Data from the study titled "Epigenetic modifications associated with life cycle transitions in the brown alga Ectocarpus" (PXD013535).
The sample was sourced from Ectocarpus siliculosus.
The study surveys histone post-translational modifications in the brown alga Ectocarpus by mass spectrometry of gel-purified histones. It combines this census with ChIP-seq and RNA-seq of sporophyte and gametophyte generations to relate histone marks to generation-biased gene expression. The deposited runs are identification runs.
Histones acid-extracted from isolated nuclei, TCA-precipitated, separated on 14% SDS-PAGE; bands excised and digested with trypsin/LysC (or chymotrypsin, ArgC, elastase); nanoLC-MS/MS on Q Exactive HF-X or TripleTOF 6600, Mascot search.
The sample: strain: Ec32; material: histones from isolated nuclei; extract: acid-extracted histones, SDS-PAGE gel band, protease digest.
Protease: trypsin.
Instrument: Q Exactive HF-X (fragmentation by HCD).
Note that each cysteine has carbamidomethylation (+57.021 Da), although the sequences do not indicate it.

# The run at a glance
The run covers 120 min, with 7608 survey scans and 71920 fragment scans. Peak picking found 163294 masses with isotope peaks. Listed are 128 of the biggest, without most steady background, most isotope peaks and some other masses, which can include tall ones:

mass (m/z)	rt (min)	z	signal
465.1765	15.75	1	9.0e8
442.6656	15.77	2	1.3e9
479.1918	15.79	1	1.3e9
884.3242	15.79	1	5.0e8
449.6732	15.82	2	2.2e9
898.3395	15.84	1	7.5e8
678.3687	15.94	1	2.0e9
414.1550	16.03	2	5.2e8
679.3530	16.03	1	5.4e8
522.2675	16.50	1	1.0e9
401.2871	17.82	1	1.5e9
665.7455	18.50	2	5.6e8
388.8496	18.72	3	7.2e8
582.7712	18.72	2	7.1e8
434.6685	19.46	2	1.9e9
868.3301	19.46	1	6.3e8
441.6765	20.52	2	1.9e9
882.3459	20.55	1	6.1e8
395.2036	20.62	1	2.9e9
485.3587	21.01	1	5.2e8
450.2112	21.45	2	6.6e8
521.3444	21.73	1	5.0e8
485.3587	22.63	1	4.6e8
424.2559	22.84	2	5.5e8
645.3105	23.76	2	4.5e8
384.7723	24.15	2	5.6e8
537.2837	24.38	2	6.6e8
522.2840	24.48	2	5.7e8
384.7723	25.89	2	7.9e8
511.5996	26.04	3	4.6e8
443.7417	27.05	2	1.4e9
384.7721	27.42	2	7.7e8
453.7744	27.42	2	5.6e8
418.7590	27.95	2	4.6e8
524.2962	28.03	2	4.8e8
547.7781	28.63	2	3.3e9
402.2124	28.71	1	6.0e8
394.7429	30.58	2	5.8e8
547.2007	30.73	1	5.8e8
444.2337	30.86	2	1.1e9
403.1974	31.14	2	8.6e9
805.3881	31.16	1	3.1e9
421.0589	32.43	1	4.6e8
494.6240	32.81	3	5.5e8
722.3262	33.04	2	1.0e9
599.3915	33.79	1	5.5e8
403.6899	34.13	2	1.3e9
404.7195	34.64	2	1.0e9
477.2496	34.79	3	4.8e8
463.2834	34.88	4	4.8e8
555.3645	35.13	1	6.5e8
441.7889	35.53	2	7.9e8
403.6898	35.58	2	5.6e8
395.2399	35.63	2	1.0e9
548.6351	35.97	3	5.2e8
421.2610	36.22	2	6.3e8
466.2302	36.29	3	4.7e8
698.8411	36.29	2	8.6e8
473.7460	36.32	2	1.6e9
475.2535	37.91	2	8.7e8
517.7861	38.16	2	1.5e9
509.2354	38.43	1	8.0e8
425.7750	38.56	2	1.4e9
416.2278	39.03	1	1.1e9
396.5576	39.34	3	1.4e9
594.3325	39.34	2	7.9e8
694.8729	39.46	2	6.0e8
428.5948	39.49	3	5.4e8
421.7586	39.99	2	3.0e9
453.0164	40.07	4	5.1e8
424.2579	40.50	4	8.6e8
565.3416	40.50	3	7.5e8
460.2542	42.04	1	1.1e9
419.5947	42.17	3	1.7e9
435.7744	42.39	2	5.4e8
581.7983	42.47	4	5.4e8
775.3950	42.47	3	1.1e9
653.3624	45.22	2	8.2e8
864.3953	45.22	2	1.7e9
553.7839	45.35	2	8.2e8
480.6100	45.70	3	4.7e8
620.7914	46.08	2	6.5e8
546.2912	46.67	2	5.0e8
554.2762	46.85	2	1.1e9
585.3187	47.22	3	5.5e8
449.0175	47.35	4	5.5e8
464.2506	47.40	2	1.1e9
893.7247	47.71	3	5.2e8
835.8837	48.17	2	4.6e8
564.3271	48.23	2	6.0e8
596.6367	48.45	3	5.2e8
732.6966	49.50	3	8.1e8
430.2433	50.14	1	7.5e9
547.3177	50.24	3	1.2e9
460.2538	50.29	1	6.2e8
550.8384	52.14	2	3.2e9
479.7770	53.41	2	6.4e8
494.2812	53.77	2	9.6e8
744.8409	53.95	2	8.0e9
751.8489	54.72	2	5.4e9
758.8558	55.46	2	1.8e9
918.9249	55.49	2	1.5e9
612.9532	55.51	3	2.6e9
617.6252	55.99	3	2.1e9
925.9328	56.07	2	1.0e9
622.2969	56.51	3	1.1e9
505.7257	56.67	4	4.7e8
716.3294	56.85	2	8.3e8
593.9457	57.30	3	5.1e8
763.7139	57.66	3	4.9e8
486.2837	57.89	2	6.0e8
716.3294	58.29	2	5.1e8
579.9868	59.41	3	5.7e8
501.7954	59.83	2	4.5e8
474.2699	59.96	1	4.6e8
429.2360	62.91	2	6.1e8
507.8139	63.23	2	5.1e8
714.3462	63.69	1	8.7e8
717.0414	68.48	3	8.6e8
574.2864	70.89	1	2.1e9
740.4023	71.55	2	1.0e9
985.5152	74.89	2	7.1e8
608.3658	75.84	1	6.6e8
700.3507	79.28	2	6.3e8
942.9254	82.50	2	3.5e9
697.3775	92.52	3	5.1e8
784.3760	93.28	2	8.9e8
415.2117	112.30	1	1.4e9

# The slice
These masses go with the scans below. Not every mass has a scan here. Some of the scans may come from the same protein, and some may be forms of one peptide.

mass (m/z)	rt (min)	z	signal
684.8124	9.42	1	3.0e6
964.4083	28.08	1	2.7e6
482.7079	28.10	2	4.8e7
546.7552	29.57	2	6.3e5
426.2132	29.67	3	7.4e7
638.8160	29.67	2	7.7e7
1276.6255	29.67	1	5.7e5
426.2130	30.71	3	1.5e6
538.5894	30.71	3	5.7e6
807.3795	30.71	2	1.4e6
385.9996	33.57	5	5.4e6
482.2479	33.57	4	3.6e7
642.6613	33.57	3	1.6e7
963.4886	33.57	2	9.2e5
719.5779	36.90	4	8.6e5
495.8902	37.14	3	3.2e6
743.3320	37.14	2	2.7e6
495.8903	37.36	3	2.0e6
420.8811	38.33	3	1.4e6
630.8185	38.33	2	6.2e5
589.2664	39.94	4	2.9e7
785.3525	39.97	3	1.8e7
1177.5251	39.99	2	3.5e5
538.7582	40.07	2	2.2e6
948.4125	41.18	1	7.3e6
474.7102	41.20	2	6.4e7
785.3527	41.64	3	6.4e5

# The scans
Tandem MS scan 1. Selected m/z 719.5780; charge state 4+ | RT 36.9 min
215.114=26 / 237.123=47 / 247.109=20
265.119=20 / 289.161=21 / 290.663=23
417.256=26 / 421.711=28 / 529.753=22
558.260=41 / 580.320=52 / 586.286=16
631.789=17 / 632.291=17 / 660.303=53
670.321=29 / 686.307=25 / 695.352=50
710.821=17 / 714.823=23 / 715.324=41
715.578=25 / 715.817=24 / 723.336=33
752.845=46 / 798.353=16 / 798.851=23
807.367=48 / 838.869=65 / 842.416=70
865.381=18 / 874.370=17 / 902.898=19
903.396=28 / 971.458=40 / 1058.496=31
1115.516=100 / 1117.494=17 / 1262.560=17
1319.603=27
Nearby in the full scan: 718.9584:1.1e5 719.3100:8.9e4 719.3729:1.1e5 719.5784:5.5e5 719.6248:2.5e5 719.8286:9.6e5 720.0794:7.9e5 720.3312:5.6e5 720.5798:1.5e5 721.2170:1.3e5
Match: YTEKKSGYNGAGDGQGFGSEFDYKNR
Match confidence: 0.99
Alternative assignments: nothing close
Source protein: Imm downregulated 23 (Esi_0085_0010, D7G7Q2)
Peak identities: 1115.516 -> y(9); 842.416 -> y(6); 838.869 -> y(15)^2+; 660.303 -> y(11)^2+; 580.320 -> y(4); 695.352 -> y(5); 807.367 -> b(16)^2+; 237.123 -> a(2); 752.845 -> y(13)^2+; 715.324 -> parent-NH3^4+; 558.260 -> y(9)^2+; 971.458 -> y(7); 1058.496 -> y(8); 903.396 -> y(17)^2+ iso1; 421.711 -> y(6)^2+; 1319.603 -> y(11); 417.256 -> y(3); 715.578 -> parent-NH3^4+ iso1; 686.307 -> b(13)^2+; 715.817 -> y(12)-NH3^2+; 714.823 -> b(14)^2+; 290.663 -> y(4)^2+; 798.851 -> b(16)-NH3^2+; 529.753 -> y(8)^2+; 289.161 -> y(2); 265.119 -> b(2); 247.109 -> b(2)-H2O; 902.898 -> y(17)^2+; 865.381 -> y(16)-H2O^2+; 632.291 -> y(10)^2+ iso1; 631.789 -> y(10)^2+; 798.353 -> b(16)-H2O^2+

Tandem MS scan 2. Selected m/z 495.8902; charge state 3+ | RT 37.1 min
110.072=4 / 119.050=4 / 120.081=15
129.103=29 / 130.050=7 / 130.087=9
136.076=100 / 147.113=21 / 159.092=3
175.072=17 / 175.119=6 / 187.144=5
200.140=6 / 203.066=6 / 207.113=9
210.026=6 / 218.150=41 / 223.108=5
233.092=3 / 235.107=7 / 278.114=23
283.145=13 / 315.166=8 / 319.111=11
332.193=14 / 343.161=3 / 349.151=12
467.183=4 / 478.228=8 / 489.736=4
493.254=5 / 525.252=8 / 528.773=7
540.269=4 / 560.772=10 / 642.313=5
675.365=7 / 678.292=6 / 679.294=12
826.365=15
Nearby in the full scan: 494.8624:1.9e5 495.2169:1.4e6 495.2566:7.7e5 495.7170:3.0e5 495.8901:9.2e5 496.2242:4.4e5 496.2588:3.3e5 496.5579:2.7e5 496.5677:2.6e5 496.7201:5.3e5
Match: DSYAAYM(+15.99)KYTEK
Match confidence: 0.99
Alternative assignments: nothing close
Source protein: Imm downregulated 23 (Esi_0085_0010, D7G7Q2)
Peak identities: 136.076 -> imm. Y; 129.103 -> y(1)-H2O; 147.113 -> y(1); 175.072 -> a(2); 560.772 -> y(9)^2+; 130.087 -> y(1)-NH3; 525.252 -> y(8)^2+; 528.773 -> y(9)-CH4SO^2+; 203.066 -> b(2); 493.254 -> y(8)-CH4SO^2+; 489.736 -> y(7)^2+; 540.269 -> y(4)

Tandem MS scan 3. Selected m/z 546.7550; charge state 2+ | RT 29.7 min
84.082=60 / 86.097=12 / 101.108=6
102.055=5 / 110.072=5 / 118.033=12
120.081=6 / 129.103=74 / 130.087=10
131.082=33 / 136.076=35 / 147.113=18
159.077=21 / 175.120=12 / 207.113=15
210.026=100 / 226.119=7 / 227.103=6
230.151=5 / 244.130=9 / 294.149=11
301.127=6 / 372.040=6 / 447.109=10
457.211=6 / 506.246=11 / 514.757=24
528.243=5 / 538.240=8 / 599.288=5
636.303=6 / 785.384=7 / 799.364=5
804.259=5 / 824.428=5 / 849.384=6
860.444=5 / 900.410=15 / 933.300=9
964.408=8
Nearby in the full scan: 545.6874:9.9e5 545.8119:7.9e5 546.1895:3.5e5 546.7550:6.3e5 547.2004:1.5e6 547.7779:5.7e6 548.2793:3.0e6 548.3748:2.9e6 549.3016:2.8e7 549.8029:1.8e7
Match: KDSYAAYM(+15.99)K
Match confidence: 0.99
Alternative assignments: nothing close
Source protein: Imm downregulated 23 (Esi_0085_0010, D7G7Q2)
Peak identities: 129.103 -> y(1)-H2O; 84.082 -> imm. K-NH3; 136.076 -> imm. Y; 514.757 -> parent-CH4SO^2+; 147.113 -> y(1); 900.410 -> y(8)-CH4SO; 294.149 -> y(2); 130.087 -> y(1)-NH3; 244.130 -> b(2); 964.408 -> y(8); 538.240 -> parent-NH3^2+; 226.119 -> b(2)-H2O; 785.384 -> y(7)-CH4SO; 101.108 -> a(1); 849.384 -> y(7); 457.211 -> y(3); 227.103 -> b(2)-NH3; 636.303 -> b(6); 230.151 -> y(2)-CH4SO; 799.364 -> b(7); 599.288 -> y(5)

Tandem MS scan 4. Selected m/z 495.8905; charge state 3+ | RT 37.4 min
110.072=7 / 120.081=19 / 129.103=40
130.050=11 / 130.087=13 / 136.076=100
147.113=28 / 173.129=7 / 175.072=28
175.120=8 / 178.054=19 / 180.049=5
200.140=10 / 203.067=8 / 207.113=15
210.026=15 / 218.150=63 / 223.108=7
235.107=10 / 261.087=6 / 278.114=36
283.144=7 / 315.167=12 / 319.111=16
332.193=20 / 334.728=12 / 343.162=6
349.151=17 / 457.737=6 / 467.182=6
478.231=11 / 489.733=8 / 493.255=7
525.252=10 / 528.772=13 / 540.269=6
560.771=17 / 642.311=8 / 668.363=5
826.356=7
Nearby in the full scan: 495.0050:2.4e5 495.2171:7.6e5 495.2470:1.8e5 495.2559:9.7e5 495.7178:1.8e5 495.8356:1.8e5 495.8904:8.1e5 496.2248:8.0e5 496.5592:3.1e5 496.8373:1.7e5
The same precursor as scan 2 and at about the same time. The peaks in common include that scan's b(2), y(1), y(4), y(7)^2+, y(8)^2+ and y(9)^2+.
Match: DSYAAYM(+15.99)KYTEK
Match confidence: 0.99
Alternative assignments: nothing close
Source protein: Imm downregulated 23 (Esi_0085_0010, D7G7Q2)
Peak identities: 136.076 -> imm. Y; 129.103 -> y(1)-H2O; 147.113 -> y(1); 175.072 -> a(2); 560.771 -> y(9)^2+; 130.087 -> y(1)-NH3; 528.772 -> y(9)-CH4SO^2+; 525.252 -> y(8)^2+; 203.067 -> b(2); 489.733 -> y(7)^2+; 642.311 -> y(10)^2+; 493.255 -> y(8)-CH4SO^2+; 457.737 -> y(7)-CH4SO^2+; 540.269 -> y(4); 668.363 -> y(5)

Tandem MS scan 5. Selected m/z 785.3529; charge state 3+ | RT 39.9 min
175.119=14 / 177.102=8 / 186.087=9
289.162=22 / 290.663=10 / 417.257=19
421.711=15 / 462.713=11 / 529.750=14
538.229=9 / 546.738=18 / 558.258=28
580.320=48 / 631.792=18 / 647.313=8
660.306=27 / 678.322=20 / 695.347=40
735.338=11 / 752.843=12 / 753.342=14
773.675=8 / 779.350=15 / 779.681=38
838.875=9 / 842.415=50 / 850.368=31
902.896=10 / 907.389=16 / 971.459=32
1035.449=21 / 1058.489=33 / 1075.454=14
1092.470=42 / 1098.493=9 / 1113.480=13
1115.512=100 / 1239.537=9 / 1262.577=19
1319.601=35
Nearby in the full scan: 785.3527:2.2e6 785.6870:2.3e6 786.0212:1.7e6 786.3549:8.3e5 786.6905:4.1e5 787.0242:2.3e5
Relative to scan 1, the neutral mass is about 521.25 Da lighter. Recurring here: that scan's y(9), y(9)^2+, y(10)^2+, y(11), y(11)^2+, y(13)^2+, y(15)^2+ and y(17)^2+. Moved by the same mass, divided by the ion's charge: that scan's b(16)^2+ to 546.738 (b(12)^2+ here).
Match: KSGYNGAGDGQGFGSEFDYKNR
Match confidence: 0.99
Alternative assignments: nothing close
Source protein: Imm downregulated 23 (Esi_0085_0010, D7G7Q2)
Peak identities: 1115.512 -> y(9); 842.415 -> y(6); 580.320 -> y(4); 1092.470 -> b(12); 695.347 -> y(5); 779.681 -> parent-NH3^3+; 1319.601 -> y(11); 1058.489 -> y(8); 971.459 -> y(7); 850.368 -> b(9); 558.258 -> y(9)^2+; 660.306 -> y(11)^2+; 289.162 -> y(2); 1035.449 -> b(11); 678.322 -> b(7); 1262.577 -> y(10); 417.257 -> y(3); 631.792 -> y(10)^2+; 546.738 -> b(12)^2+; 907.389 -> b(10); 421.711 -> y(6)^2+; 779.350 -> parent-H2O^3+; 753.342 -> y(13)^2+ iso1; 175.119 -> y(1); 529.750 -> y(8)^2+; 1113.480 -> y(21)^2+; 752.843 -> y(13)^2+; 735.338 -> b(8); 290.663 -> y(4)^2+; 902.896 -> y(17)^2+; 186.087 -> int GQ; 538.229 -> b(12)-NH3^2+; 1098.493 -> y(9)-NH3; 838.875 -> y(15)^2+; 1239.537 -> b(13)

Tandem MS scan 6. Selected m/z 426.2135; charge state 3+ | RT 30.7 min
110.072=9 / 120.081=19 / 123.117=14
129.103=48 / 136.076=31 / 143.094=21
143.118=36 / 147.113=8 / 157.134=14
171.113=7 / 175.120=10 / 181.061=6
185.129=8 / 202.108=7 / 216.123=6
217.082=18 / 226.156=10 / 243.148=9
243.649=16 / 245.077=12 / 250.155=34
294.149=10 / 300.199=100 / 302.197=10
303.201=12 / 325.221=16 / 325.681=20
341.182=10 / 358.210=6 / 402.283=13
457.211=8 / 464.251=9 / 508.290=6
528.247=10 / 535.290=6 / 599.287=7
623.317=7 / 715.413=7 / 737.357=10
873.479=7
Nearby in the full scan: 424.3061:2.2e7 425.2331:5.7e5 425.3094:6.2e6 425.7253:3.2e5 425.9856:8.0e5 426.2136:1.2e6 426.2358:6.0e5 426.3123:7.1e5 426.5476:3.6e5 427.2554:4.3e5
Compared with scan 3, this peptide measures about 184.12 Da heavier. Recurring here: scan 3's y(1), y(2), y(3) and y(5).
Match: ALKDSYAAYM(+15.99)K
Match confidence: 0.99
Alternative assignments: nothing close
Source protein: Imm downregulated 23 (Esi_0085_0010, D7G7Q2)
Peak identities: 129.103 -> y(1)-H2O; 136.076 -> imm. Y; 157.134 -> a(2); 528.247 -> y(4); 294.149 -> y(2); 464.251 -> y(4)-CH4SO; 457.211 -> y(3); 185.129 -> b(2); 147.113 -> y(1); 599.287 -> y(5); 535.290 -> y(5)-CH4SO

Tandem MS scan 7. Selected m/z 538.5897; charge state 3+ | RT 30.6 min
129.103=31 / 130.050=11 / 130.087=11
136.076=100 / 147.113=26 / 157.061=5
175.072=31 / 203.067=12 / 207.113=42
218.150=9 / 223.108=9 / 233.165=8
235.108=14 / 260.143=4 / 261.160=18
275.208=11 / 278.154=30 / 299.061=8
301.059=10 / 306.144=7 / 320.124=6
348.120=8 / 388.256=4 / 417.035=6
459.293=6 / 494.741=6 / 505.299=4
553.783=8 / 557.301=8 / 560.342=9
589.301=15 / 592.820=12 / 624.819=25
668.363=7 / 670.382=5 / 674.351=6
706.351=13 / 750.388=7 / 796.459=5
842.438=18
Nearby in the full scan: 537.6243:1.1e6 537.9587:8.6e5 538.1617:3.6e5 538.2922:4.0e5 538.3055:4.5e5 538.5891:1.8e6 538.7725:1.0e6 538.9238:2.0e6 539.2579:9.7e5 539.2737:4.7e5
Relative to scan 4, the neutral mass is about 128.10 Da heavier. The peaks in common include that scan's b(2) and y(1). Moved by the same mass, divided by the ion's charge: scan 4's y(4) to 668.363 (y(5) here), y(5) to 796.459 (y(6) here), y(7)^2+ to 553.783 (y(8)^2+ here), y(8)^2+ to 589.301 (y(9)^2+ here), y(9)^2+ to 624.819 (y(10)^2+ here).
Match: DSYAAYM(+15.99)KYTEKK
Match confidence: 0.99
Alternative assignments: nothing close
Source protein: Imm downregulated 23 (Esi_0085_0010, D7G7Q2)
Peak identities: 136.076 -> imm. Y; 207.113 -> int YA-CO; 129.103 -> y(1)-H2O; 175.072 -> a(2); 147.113 -> y(1); 624.819 -> y(10)^2+; 589.301 -> y(9)^2+; 235.108 -> int YA; 706.351 -> y(11)^2+; 592.820 -> y(10)-CH4SO^2+; 203.067 -> b(2); 275.208 -> y(2); 130.087 -> y(1)-NH3; 553.783 -> y(8)^2+; 348.120 -> b(3)-H2O; 557.301 -> y(9)-CH4SO^2+; 306.144 -> int YAA; 668.363 -> y(5); 674.351 -> y(11)-CH4SO^2+; 796.459 -> y(6); 505.299 -> y(4)

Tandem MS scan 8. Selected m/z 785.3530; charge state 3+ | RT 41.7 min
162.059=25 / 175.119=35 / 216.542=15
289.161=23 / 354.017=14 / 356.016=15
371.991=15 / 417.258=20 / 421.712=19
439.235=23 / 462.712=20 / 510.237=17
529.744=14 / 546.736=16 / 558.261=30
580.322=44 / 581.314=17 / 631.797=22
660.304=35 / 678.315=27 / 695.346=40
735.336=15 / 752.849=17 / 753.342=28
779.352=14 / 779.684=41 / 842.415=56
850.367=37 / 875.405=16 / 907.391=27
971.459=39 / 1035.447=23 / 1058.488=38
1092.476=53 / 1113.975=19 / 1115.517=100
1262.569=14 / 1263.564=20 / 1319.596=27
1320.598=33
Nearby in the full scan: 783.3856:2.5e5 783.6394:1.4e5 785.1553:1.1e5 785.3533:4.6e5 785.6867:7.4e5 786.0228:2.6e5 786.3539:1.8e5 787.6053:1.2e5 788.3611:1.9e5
Same precursor as scan 5, but 2 min later. The peaks in common include scan 5's y(8)^2+, y(9), y(9)^2+, y(10), y(10)^2+, y(11), y(11)^2+ and y(13)^2+.
Match: KSGYNGAGDGQGFGSEFDYKNR
Match confidence: 0.99
Alternative assignments: nothing close
Source protein: Imm downregulated 23 (Esi_0085_0010, D7G7Q2)
Peak identities: 1115.517 -> y(9); 842.415 -> y(6); 1092.476 -> b(12); 580.322 -> y(4); 779.684 -> parent-NH3^3+; 695.346 -> y(5); 971.459 -> y(7); 1058.488 -> y(8); 850.367 -> b(9); 660.304 -> y(11)^2+; 175.119 -> y(1); 1320.598 -> y(11) iso1; 558.261 -> y(9)^2+; 1319.596 -> y(11); 907.391 -> b(10); 678.315 -> b(7); 289.161 -> y(2); 1035.447 -> b(11); 631.797 -> y(10)^2+; 1263.564 -> y(10) iso1; 417.258 -> y(3); 421.712 -> y(6)^2+; 752.849 -> y(13)^2+; 546.736 -> b(12)^2+; 735.336 -> b(8); 1262.569 -> y(10); 779.352 -> parent-H2O^3+; 529.744 -> y(8)^2+

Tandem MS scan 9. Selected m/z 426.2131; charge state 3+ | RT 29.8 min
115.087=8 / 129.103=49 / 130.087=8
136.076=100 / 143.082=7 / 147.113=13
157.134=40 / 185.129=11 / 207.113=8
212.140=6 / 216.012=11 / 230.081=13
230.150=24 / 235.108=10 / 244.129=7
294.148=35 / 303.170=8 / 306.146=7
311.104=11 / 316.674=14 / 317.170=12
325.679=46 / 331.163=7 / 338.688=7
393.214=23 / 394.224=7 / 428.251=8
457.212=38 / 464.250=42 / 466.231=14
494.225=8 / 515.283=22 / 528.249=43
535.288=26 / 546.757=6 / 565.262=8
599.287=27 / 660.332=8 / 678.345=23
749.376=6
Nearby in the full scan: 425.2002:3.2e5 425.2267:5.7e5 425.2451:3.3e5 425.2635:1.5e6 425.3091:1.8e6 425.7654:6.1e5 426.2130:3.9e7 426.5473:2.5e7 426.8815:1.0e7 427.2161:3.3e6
Same precursor as scan 6. Recurring here: that scan's b(2), y(1), y(2), y(3), y(4) and y(5).
Match: ALKDSYAAYM(+15.99)K
Match confidence: 0.99
Alternative assignments: nothing close
Source protein: Imm downregulated 23 (Esi_0085_0010, D7G7Q2)
Peak identities: 136.076 -> imm. Y; 129.103 -> y(1)-H2O; 528.249 -> y(4); 464.250 -> y(4)-CH4SO; 157.134 -> a(2); 457.212 -> y(3); 294.148 -> y(2); 599.287 -> y(5); 535.288 -> y(5)-CH4SO; 230.150 -> y(2)-CH4SO; 393.214 -> y(3)-CH4SO; 678.345 -> b(6); 515.283 -> b(5); 147.113 -> y(1); 185.129 -> b(2); 311.104 -> int YM(+15.99); 235.108 -> int YA; 494.225 -> int KDSY; 428.251 -> b(4); 130.087 -> y(1)-NH3; 660.332 -> b(6)-H2O; 115.087 -> int AA-CO; 207.113 -> int YA-CO; 244.129 -> int KD; 306.146 -> int YAA; 143.082 -> int AA; 331.163 -> b(6)-NH3^2+; 546.757 -> y(9)^2+

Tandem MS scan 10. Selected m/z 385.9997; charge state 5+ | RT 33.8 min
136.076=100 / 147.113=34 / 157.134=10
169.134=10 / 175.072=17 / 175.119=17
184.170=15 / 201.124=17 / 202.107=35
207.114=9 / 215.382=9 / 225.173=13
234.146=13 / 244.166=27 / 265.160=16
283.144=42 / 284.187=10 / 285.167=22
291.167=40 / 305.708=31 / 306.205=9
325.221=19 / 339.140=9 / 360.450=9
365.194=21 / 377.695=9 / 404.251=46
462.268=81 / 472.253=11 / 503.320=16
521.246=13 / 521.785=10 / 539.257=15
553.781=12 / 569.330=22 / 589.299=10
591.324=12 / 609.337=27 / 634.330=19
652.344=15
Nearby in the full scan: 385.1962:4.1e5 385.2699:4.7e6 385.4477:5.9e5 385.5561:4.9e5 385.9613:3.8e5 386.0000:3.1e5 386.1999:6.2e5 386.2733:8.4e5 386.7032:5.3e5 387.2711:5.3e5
Compared with scan 7, this peptide measures about 312.21 Da heavier. Recurring here: scan 7's y(1), y(8)^2+ and y(9)^2+.
Match: ALKDSYAAYM(+15.99)KYTEKK
Match confidence: 0.90
Alternative assignments: nothing close
Source protein: Imm downregulated 23 (Esi_0085_0010, D7G7Q2)
Peak identities: 136.076 -> imm. Y; 404.251 -> y(3); 147.113 -> y(1); 553.781 -> y(8)^2+; 472.253 -> y(7)^2+; 589.299 -> y(9)^2+; 521.785 -> y(8)-CH4SO^2+; 157.134 -> a(2)

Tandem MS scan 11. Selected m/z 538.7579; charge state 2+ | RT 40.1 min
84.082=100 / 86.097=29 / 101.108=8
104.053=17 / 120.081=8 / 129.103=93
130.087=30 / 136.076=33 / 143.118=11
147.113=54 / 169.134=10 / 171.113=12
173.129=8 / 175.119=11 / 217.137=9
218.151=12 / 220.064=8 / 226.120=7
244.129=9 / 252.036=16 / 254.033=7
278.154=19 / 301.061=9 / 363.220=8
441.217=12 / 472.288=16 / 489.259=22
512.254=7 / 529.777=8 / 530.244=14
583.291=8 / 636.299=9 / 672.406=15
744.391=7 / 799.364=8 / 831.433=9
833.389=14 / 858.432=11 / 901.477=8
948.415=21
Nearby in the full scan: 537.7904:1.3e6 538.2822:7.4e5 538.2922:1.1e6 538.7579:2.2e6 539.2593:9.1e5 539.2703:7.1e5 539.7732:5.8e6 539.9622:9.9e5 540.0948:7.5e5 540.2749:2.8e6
Against scan 3, this peptide measures about 15.99 Da lighter. Shared peaks include scan 3's b(2), b(6), b(7) and y(1). Shifted by that mass: scan 3's y(2) to 278.154, y(3) to 441.217, y(5) to 583.291, y(7) to 833.389, y(8) to 948.415.
Match: KDSYAAYMK
Match confidence: 0.99
Alternative assignments: nothing close
Source protein: Imm downregulated 23 (Esi_0085_0010, D7G7Q2)
Peak identities: 84.082 -> imm. K-NH3; 129.103 -> y(1)-H2O; 147.113 -> y(1); 136.076 -> imm. Y; 130.087 -> y(1)-NH3; 948.415 -> y(8); 278.154 -> y(2); 104.053 -> imm. M; 833.389 -> y(7); 530.244 -> parent-NH3^2+; 441.217 -> y(3); 244.129 -> b(2); 636.299 -> b(6); 101.108 -> a(1); 799.364 -> b(7); 583.291 -> y(5); 512.254 -> y(4); 226.120 -> b(2)-H2O

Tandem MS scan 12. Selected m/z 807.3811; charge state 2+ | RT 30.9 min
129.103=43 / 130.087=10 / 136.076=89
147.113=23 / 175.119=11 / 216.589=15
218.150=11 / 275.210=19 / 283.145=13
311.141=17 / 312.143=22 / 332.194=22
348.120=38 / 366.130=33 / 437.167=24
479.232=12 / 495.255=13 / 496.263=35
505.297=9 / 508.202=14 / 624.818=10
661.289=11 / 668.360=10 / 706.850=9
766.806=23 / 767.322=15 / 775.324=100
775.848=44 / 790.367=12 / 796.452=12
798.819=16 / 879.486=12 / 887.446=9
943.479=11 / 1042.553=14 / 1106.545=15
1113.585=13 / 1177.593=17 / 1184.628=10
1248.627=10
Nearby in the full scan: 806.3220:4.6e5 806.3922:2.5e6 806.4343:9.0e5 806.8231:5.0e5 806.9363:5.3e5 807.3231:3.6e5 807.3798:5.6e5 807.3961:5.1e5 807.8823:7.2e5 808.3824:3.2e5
The same neutral mass as scan 7, at another charge and at about the same time. Recurring here: scan 7's y(1), y(2), y(4), y(5), y(6) and y(10)^2+.
Match: DSYAAYM(+15.99)KYTEKK
Match confidence: 0.99
Alternative assignments: nothing close
Source protein: Imm downregulated 23 (Esi_0085_0010, D7G7Q2)
Peak identities: 136.076 -> imm. Y; 129.103 -> y(1)-H2O; 348.120 -> b(3)-H2O; 366.130 -> b(3); 437.167 -> b(4); 147.113 -> y(1); 275.210 -> y(2); 1177.593 -> y(9); 1106.545 -> y(8); 508.202 -> b(5); 1042.553 -> y(8)-CH4SO; 1113.585 -> y(9)-CH4SO; 796.452 -> y(6); 879.486 -> y(7)-CH4SO; 943.479 -> y(7); 130.087 -> y(1)-NH3; 668.360 -> y(5); 1184.628 -> y(10)-CH4SO; 1248.627 -> y(10); 624.818 -> y(10)^2+; 505.297 -> y(4)

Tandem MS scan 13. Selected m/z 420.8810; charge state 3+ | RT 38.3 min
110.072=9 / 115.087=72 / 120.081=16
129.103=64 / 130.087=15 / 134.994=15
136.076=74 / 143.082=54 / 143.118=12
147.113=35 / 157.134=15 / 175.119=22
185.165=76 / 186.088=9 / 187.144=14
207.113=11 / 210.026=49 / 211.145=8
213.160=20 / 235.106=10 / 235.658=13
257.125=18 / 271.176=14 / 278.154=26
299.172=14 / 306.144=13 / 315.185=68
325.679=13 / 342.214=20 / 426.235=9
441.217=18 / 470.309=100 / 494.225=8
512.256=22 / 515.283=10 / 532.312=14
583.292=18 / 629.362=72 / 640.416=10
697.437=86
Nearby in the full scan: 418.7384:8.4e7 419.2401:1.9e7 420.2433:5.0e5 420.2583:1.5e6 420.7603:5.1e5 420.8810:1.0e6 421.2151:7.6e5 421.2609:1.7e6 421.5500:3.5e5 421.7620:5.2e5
Against scan 9, the neutral mass is about 16.00 Da lighter. The peaks in common include that scan's b(5) and y(1). Shifted by that mass: scan 9's y(2) to 278.154, y(3) to 441.217, y(4) to 512.256, y(5) to 583.292.
Match: ALKDSYAAYMK
Match confidence: 0.99
Alternative assignments: nothing close
Source protein: Imm downregulated 23 (Esi_0085_0010, D7G7Q2)
Peak identities: 136.076 -> imm. Y; 129.103 -> y(1)-H2O; 147.113 -> y(1); 278.154 -> y(2); 512.256 -> y(4); 583.292 -> y(5); 441.217 -> y(3); 157.134 -> a(2); 130.087 -> y(1)-NH3; 306.144 -> int YAA; 515.283 -> b(5); 494.225 -> int KDSY

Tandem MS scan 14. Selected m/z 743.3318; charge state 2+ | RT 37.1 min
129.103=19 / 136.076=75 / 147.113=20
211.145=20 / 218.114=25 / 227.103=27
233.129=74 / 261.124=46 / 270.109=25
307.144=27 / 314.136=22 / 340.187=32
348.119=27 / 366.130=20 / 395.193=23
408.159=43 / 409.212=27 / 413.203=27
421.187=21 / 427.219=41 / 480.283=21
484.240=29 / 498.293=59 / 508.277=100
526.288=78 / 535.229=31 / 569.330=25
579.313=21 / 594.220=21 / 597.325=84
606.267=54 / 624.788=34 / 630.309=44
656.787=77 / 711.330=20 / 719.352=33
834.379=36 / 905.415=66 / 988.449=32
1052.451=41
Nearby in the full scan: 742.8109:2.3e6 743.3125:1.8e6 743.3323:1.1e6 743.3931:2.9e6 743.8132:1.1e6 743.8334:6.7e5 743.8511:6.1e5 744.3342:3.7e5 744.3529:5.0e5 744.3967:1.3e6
Match: DSYAAYM(+15.99)KYTEK
Match confidence: 0.60
Alternative assignments: nothing close
Source protein: Imm downregulated 23 (Esi_0085_0010, D7G7Q2), if the peptide is right
Peak identities: 136.076 -> imm. Y; 348.119 -> b(3)-H2O; 147.113 -> y(1); 366.130 -> b(3); 711.330 -> parent-CH4SO^2+; 129.103 -> y(1)-H2O
Probable second peptide in the scan: GDPYM(+15.99)ADIANNCK, charge 2, m/z 742.81; its peaks: 270.109 -> b(3); 307.144 -> y(2); 421.187 -> y(3); 535.229 -> y(4); 606.267 -> y(5); 719.352 -> y(6); 834.379 -> y(7); 905.415 -> y(8); 1052.451 -> y(9)

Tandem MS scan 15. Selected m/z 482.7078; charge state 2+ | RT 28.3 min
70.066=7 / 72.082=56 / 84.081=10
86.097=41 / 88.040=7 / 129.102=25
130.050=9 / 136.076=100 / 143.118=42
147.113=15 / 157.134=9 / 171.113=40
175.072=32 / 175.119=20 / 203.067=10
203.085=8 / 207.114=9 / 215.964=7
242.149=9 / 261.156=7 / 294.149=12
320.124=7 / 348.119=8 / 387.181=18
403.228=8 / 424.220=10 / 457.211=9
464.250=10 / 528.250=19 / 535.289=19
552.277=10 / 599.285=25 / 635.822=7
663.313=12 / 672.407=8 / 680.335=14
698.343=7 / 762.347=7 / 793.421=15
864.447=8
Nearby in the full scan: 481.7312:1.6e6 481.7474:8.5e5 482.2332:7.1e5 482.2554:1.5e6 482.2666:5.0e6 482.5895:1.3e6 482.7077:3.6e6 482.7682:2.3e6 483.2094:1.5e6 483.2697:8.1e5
Relative to scan 3, the neutral mass is about 128.09 Da lighter. Recurring here: scan 3's y(1), y(2), y(3) and y(5).
Match: DSYAAYM(+15.99)K
Match confidence: 0.99
Alternative assignments: nothing close
Source protein: Imm downregulated 23 (Esi_0085_0010, D7G7Q2)
Peak identities: 136.076 -> imm. Y; 175.072 -> a(2); 129.102 -> y(1)-H2O; 599.285 -> y(5); 535.289 -> y(5)-CH4SO; 528.250 -> y(4); 147.113 -> y(1); 294.149 -> y(2); 84.081 -> imm. K-NH3; 464.250 -> y(4)-CH4SO; 203.067 -> b(2); 457.211 -> y(3); 348.119 -> b(3)-H2O; 762.347 -> y(6); 88.040 -> a(1)
Probable second peptide in the scan: VALQQYNK, charge 2, m/z 482.27; its peaks: 171.113 -> b(2); 261.156 -> y(2); 424.220 -> y(3); 552.277 -> y(4); 680.335 -> y(5); 793.421 -> y(6)

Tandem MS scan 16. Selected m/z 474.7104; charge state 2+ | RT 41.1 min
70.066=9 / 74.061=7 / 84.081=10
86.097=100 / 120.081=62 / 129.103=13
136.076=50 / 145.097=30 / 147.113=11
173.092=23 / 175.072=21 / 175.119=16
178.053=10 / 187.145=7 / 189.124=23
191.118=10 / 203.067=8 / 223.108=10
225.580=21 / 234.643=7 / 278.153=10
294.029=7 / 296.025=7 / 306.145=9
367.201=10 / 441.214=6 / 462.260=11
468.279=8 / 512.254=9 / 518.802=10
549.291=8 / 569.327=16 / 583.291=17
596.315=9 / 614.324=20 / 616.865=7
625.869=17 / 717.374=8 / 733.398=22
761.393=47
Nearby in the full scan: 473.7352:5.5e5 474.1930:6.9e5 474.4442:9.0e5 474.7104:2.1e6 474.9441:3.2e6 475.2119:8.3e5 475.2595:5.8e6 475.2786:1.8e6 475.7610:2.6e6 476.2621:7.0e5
Against scan 15, the neutral mass is about 15.99 Da lighter. The peaks in common include that scan's b(2) and y(1). Moved by the same mass: scan 15's y(2) to 278.153, y(3) to 441.214, y(4) to 512.254, y(5) to 583.291.
Match: DSYAAYMK
Match confidence: 0.99
Alternative assignments: nothing close
Source protein: Imm downregulated 23 (Esi_0085_0010, D7G7Q2)
Peak identities: 136.076 -> imm. Y; 175.072 -> a(2); 583.291 -> y(5); 129.103 -> y(1)-H2O; 147.113 -> y(1); 278.153 -> y(2); 84.081 -> imm. K-NH3; 512.254 -> y(4); 203.067 -> b(2); 441.214 -> y(3)

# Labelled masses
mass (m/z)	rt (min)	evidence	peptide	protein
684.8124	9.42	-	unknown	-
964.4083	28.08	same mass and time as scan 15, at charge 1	DSYAAYM(+15.99)K	Imm downregulated 23 (D7G7Q2)
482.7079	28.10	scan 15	DSYAAYM(+15.99)K	Imm downregulated 23 (D7G7Q2)
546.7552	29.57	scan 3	KDSYAAYM(+15.99)K	Imm downregulated 23 (D7G7Q2)
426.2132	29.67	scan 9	ALKDSYAAYM(+15.99)K	Imm downregulated 23 (D7G7Q2)
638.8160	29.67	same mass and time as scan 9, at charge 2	ALKDSYAAYM(+15.99)K	Imm downregulated 23 (D7G7Q2)
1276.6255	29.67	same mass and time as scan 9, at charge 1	ALKDSYAAYM(+15.99)K	Imm downregulated 23 (D7G7Q2)
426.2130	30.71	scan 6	ALKDSYAAYM(+15.99)K	Imm downregulated 23 (D7G7Q2)
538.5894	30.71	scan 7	DSYAAYM(+15.99)KYTEKK	Imm downregulated 23 (D7G7Q2)
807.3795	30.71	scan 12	DSYAAYM(+15.99)KYTEKK	Imm downregulated 23 (D7G7Q2)
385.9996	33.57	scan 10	ALKDSYAAYM(+15.99)KYTEKK	Imm downregulated 23 (D7G7Q2)
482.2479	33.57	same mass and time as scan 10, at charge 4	ALKDSYAAYM(+15.99)KYTEKK	Imm downregulated 23 (D7G7Q2)
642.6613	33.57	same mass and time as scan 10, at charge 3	ALKDSYAAYM(+15.99)KYTEKK	Imm downregulated 23 (D7G7Q2)
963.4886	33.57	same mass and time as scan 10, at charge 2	ALKDSYAAYM(+15.99)KYTEKK	Imm downregulated 23 (D7G7Q2)
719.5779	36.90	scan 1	YTEKKSGYNGAGDGQGFGSEFDYKNR	Imm downregulated 23 (D7G7Q2)
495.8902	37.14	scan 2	DSYAAYM(+15.99)KYTEK	Imm downregulated 23 (D7G7Q2)
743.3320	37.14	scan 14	DSYAAYM(+15.99)KYTEK (uncertain)	Imm downregulated 23 (D7G7Q2), if the peptide is right
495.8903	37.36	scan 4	DSYAAYM(+15.99)KYTEK	Imm downregulated 23 (D7G7Q2)
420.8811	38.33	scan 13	ALKDSYAAYMK	Imm downregulated 23 (D7G7Q2)
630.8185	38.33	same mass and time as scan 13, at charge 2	ALKDSYAAYMK	Imm downregulated 23 (D7G7Q2)
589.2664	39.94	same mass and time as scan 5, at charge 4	KSGYNGAGDGQGFGSEFDYKNR	Imm downregulated 23 (D7G7Q2)
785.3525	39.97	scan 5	KSGYNGAGDGQGFGSEFDYKNR	Imm downregulated 23 (D7G7Q2)
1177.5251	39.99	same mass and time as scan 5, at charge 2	KSGYNGAGDGQGFGSEFDYKNR	Imm downregulated 23 (D7G7Q2)
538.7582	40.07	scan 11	KDSYAAYMK	Imm downregulated 23 (D7G7Q2)
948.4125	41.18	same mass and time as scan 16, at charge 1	DSYAAYMK	Imm downregulated 23 (D7G7Q2)
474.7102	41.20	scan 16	DSYAAYMK	Imm downregulated 23 (D7G7Q2)
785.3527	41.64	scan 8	KSGYNGAGDGQGFGSEFDYKNR	Imm downregulated 23 (D7G7Q2)

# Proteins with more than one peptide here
- Scans 1, 2, 3, 4, 5, 6, 7, 8, 9, 10, 11, 12, 13, 15 and 16: 8 peptides of Imm downregulated 23 (Esi_0085_0010, D7G7Q2). These scans cover residues 147-183 of its 192 residues. Scan 14 may belong here too.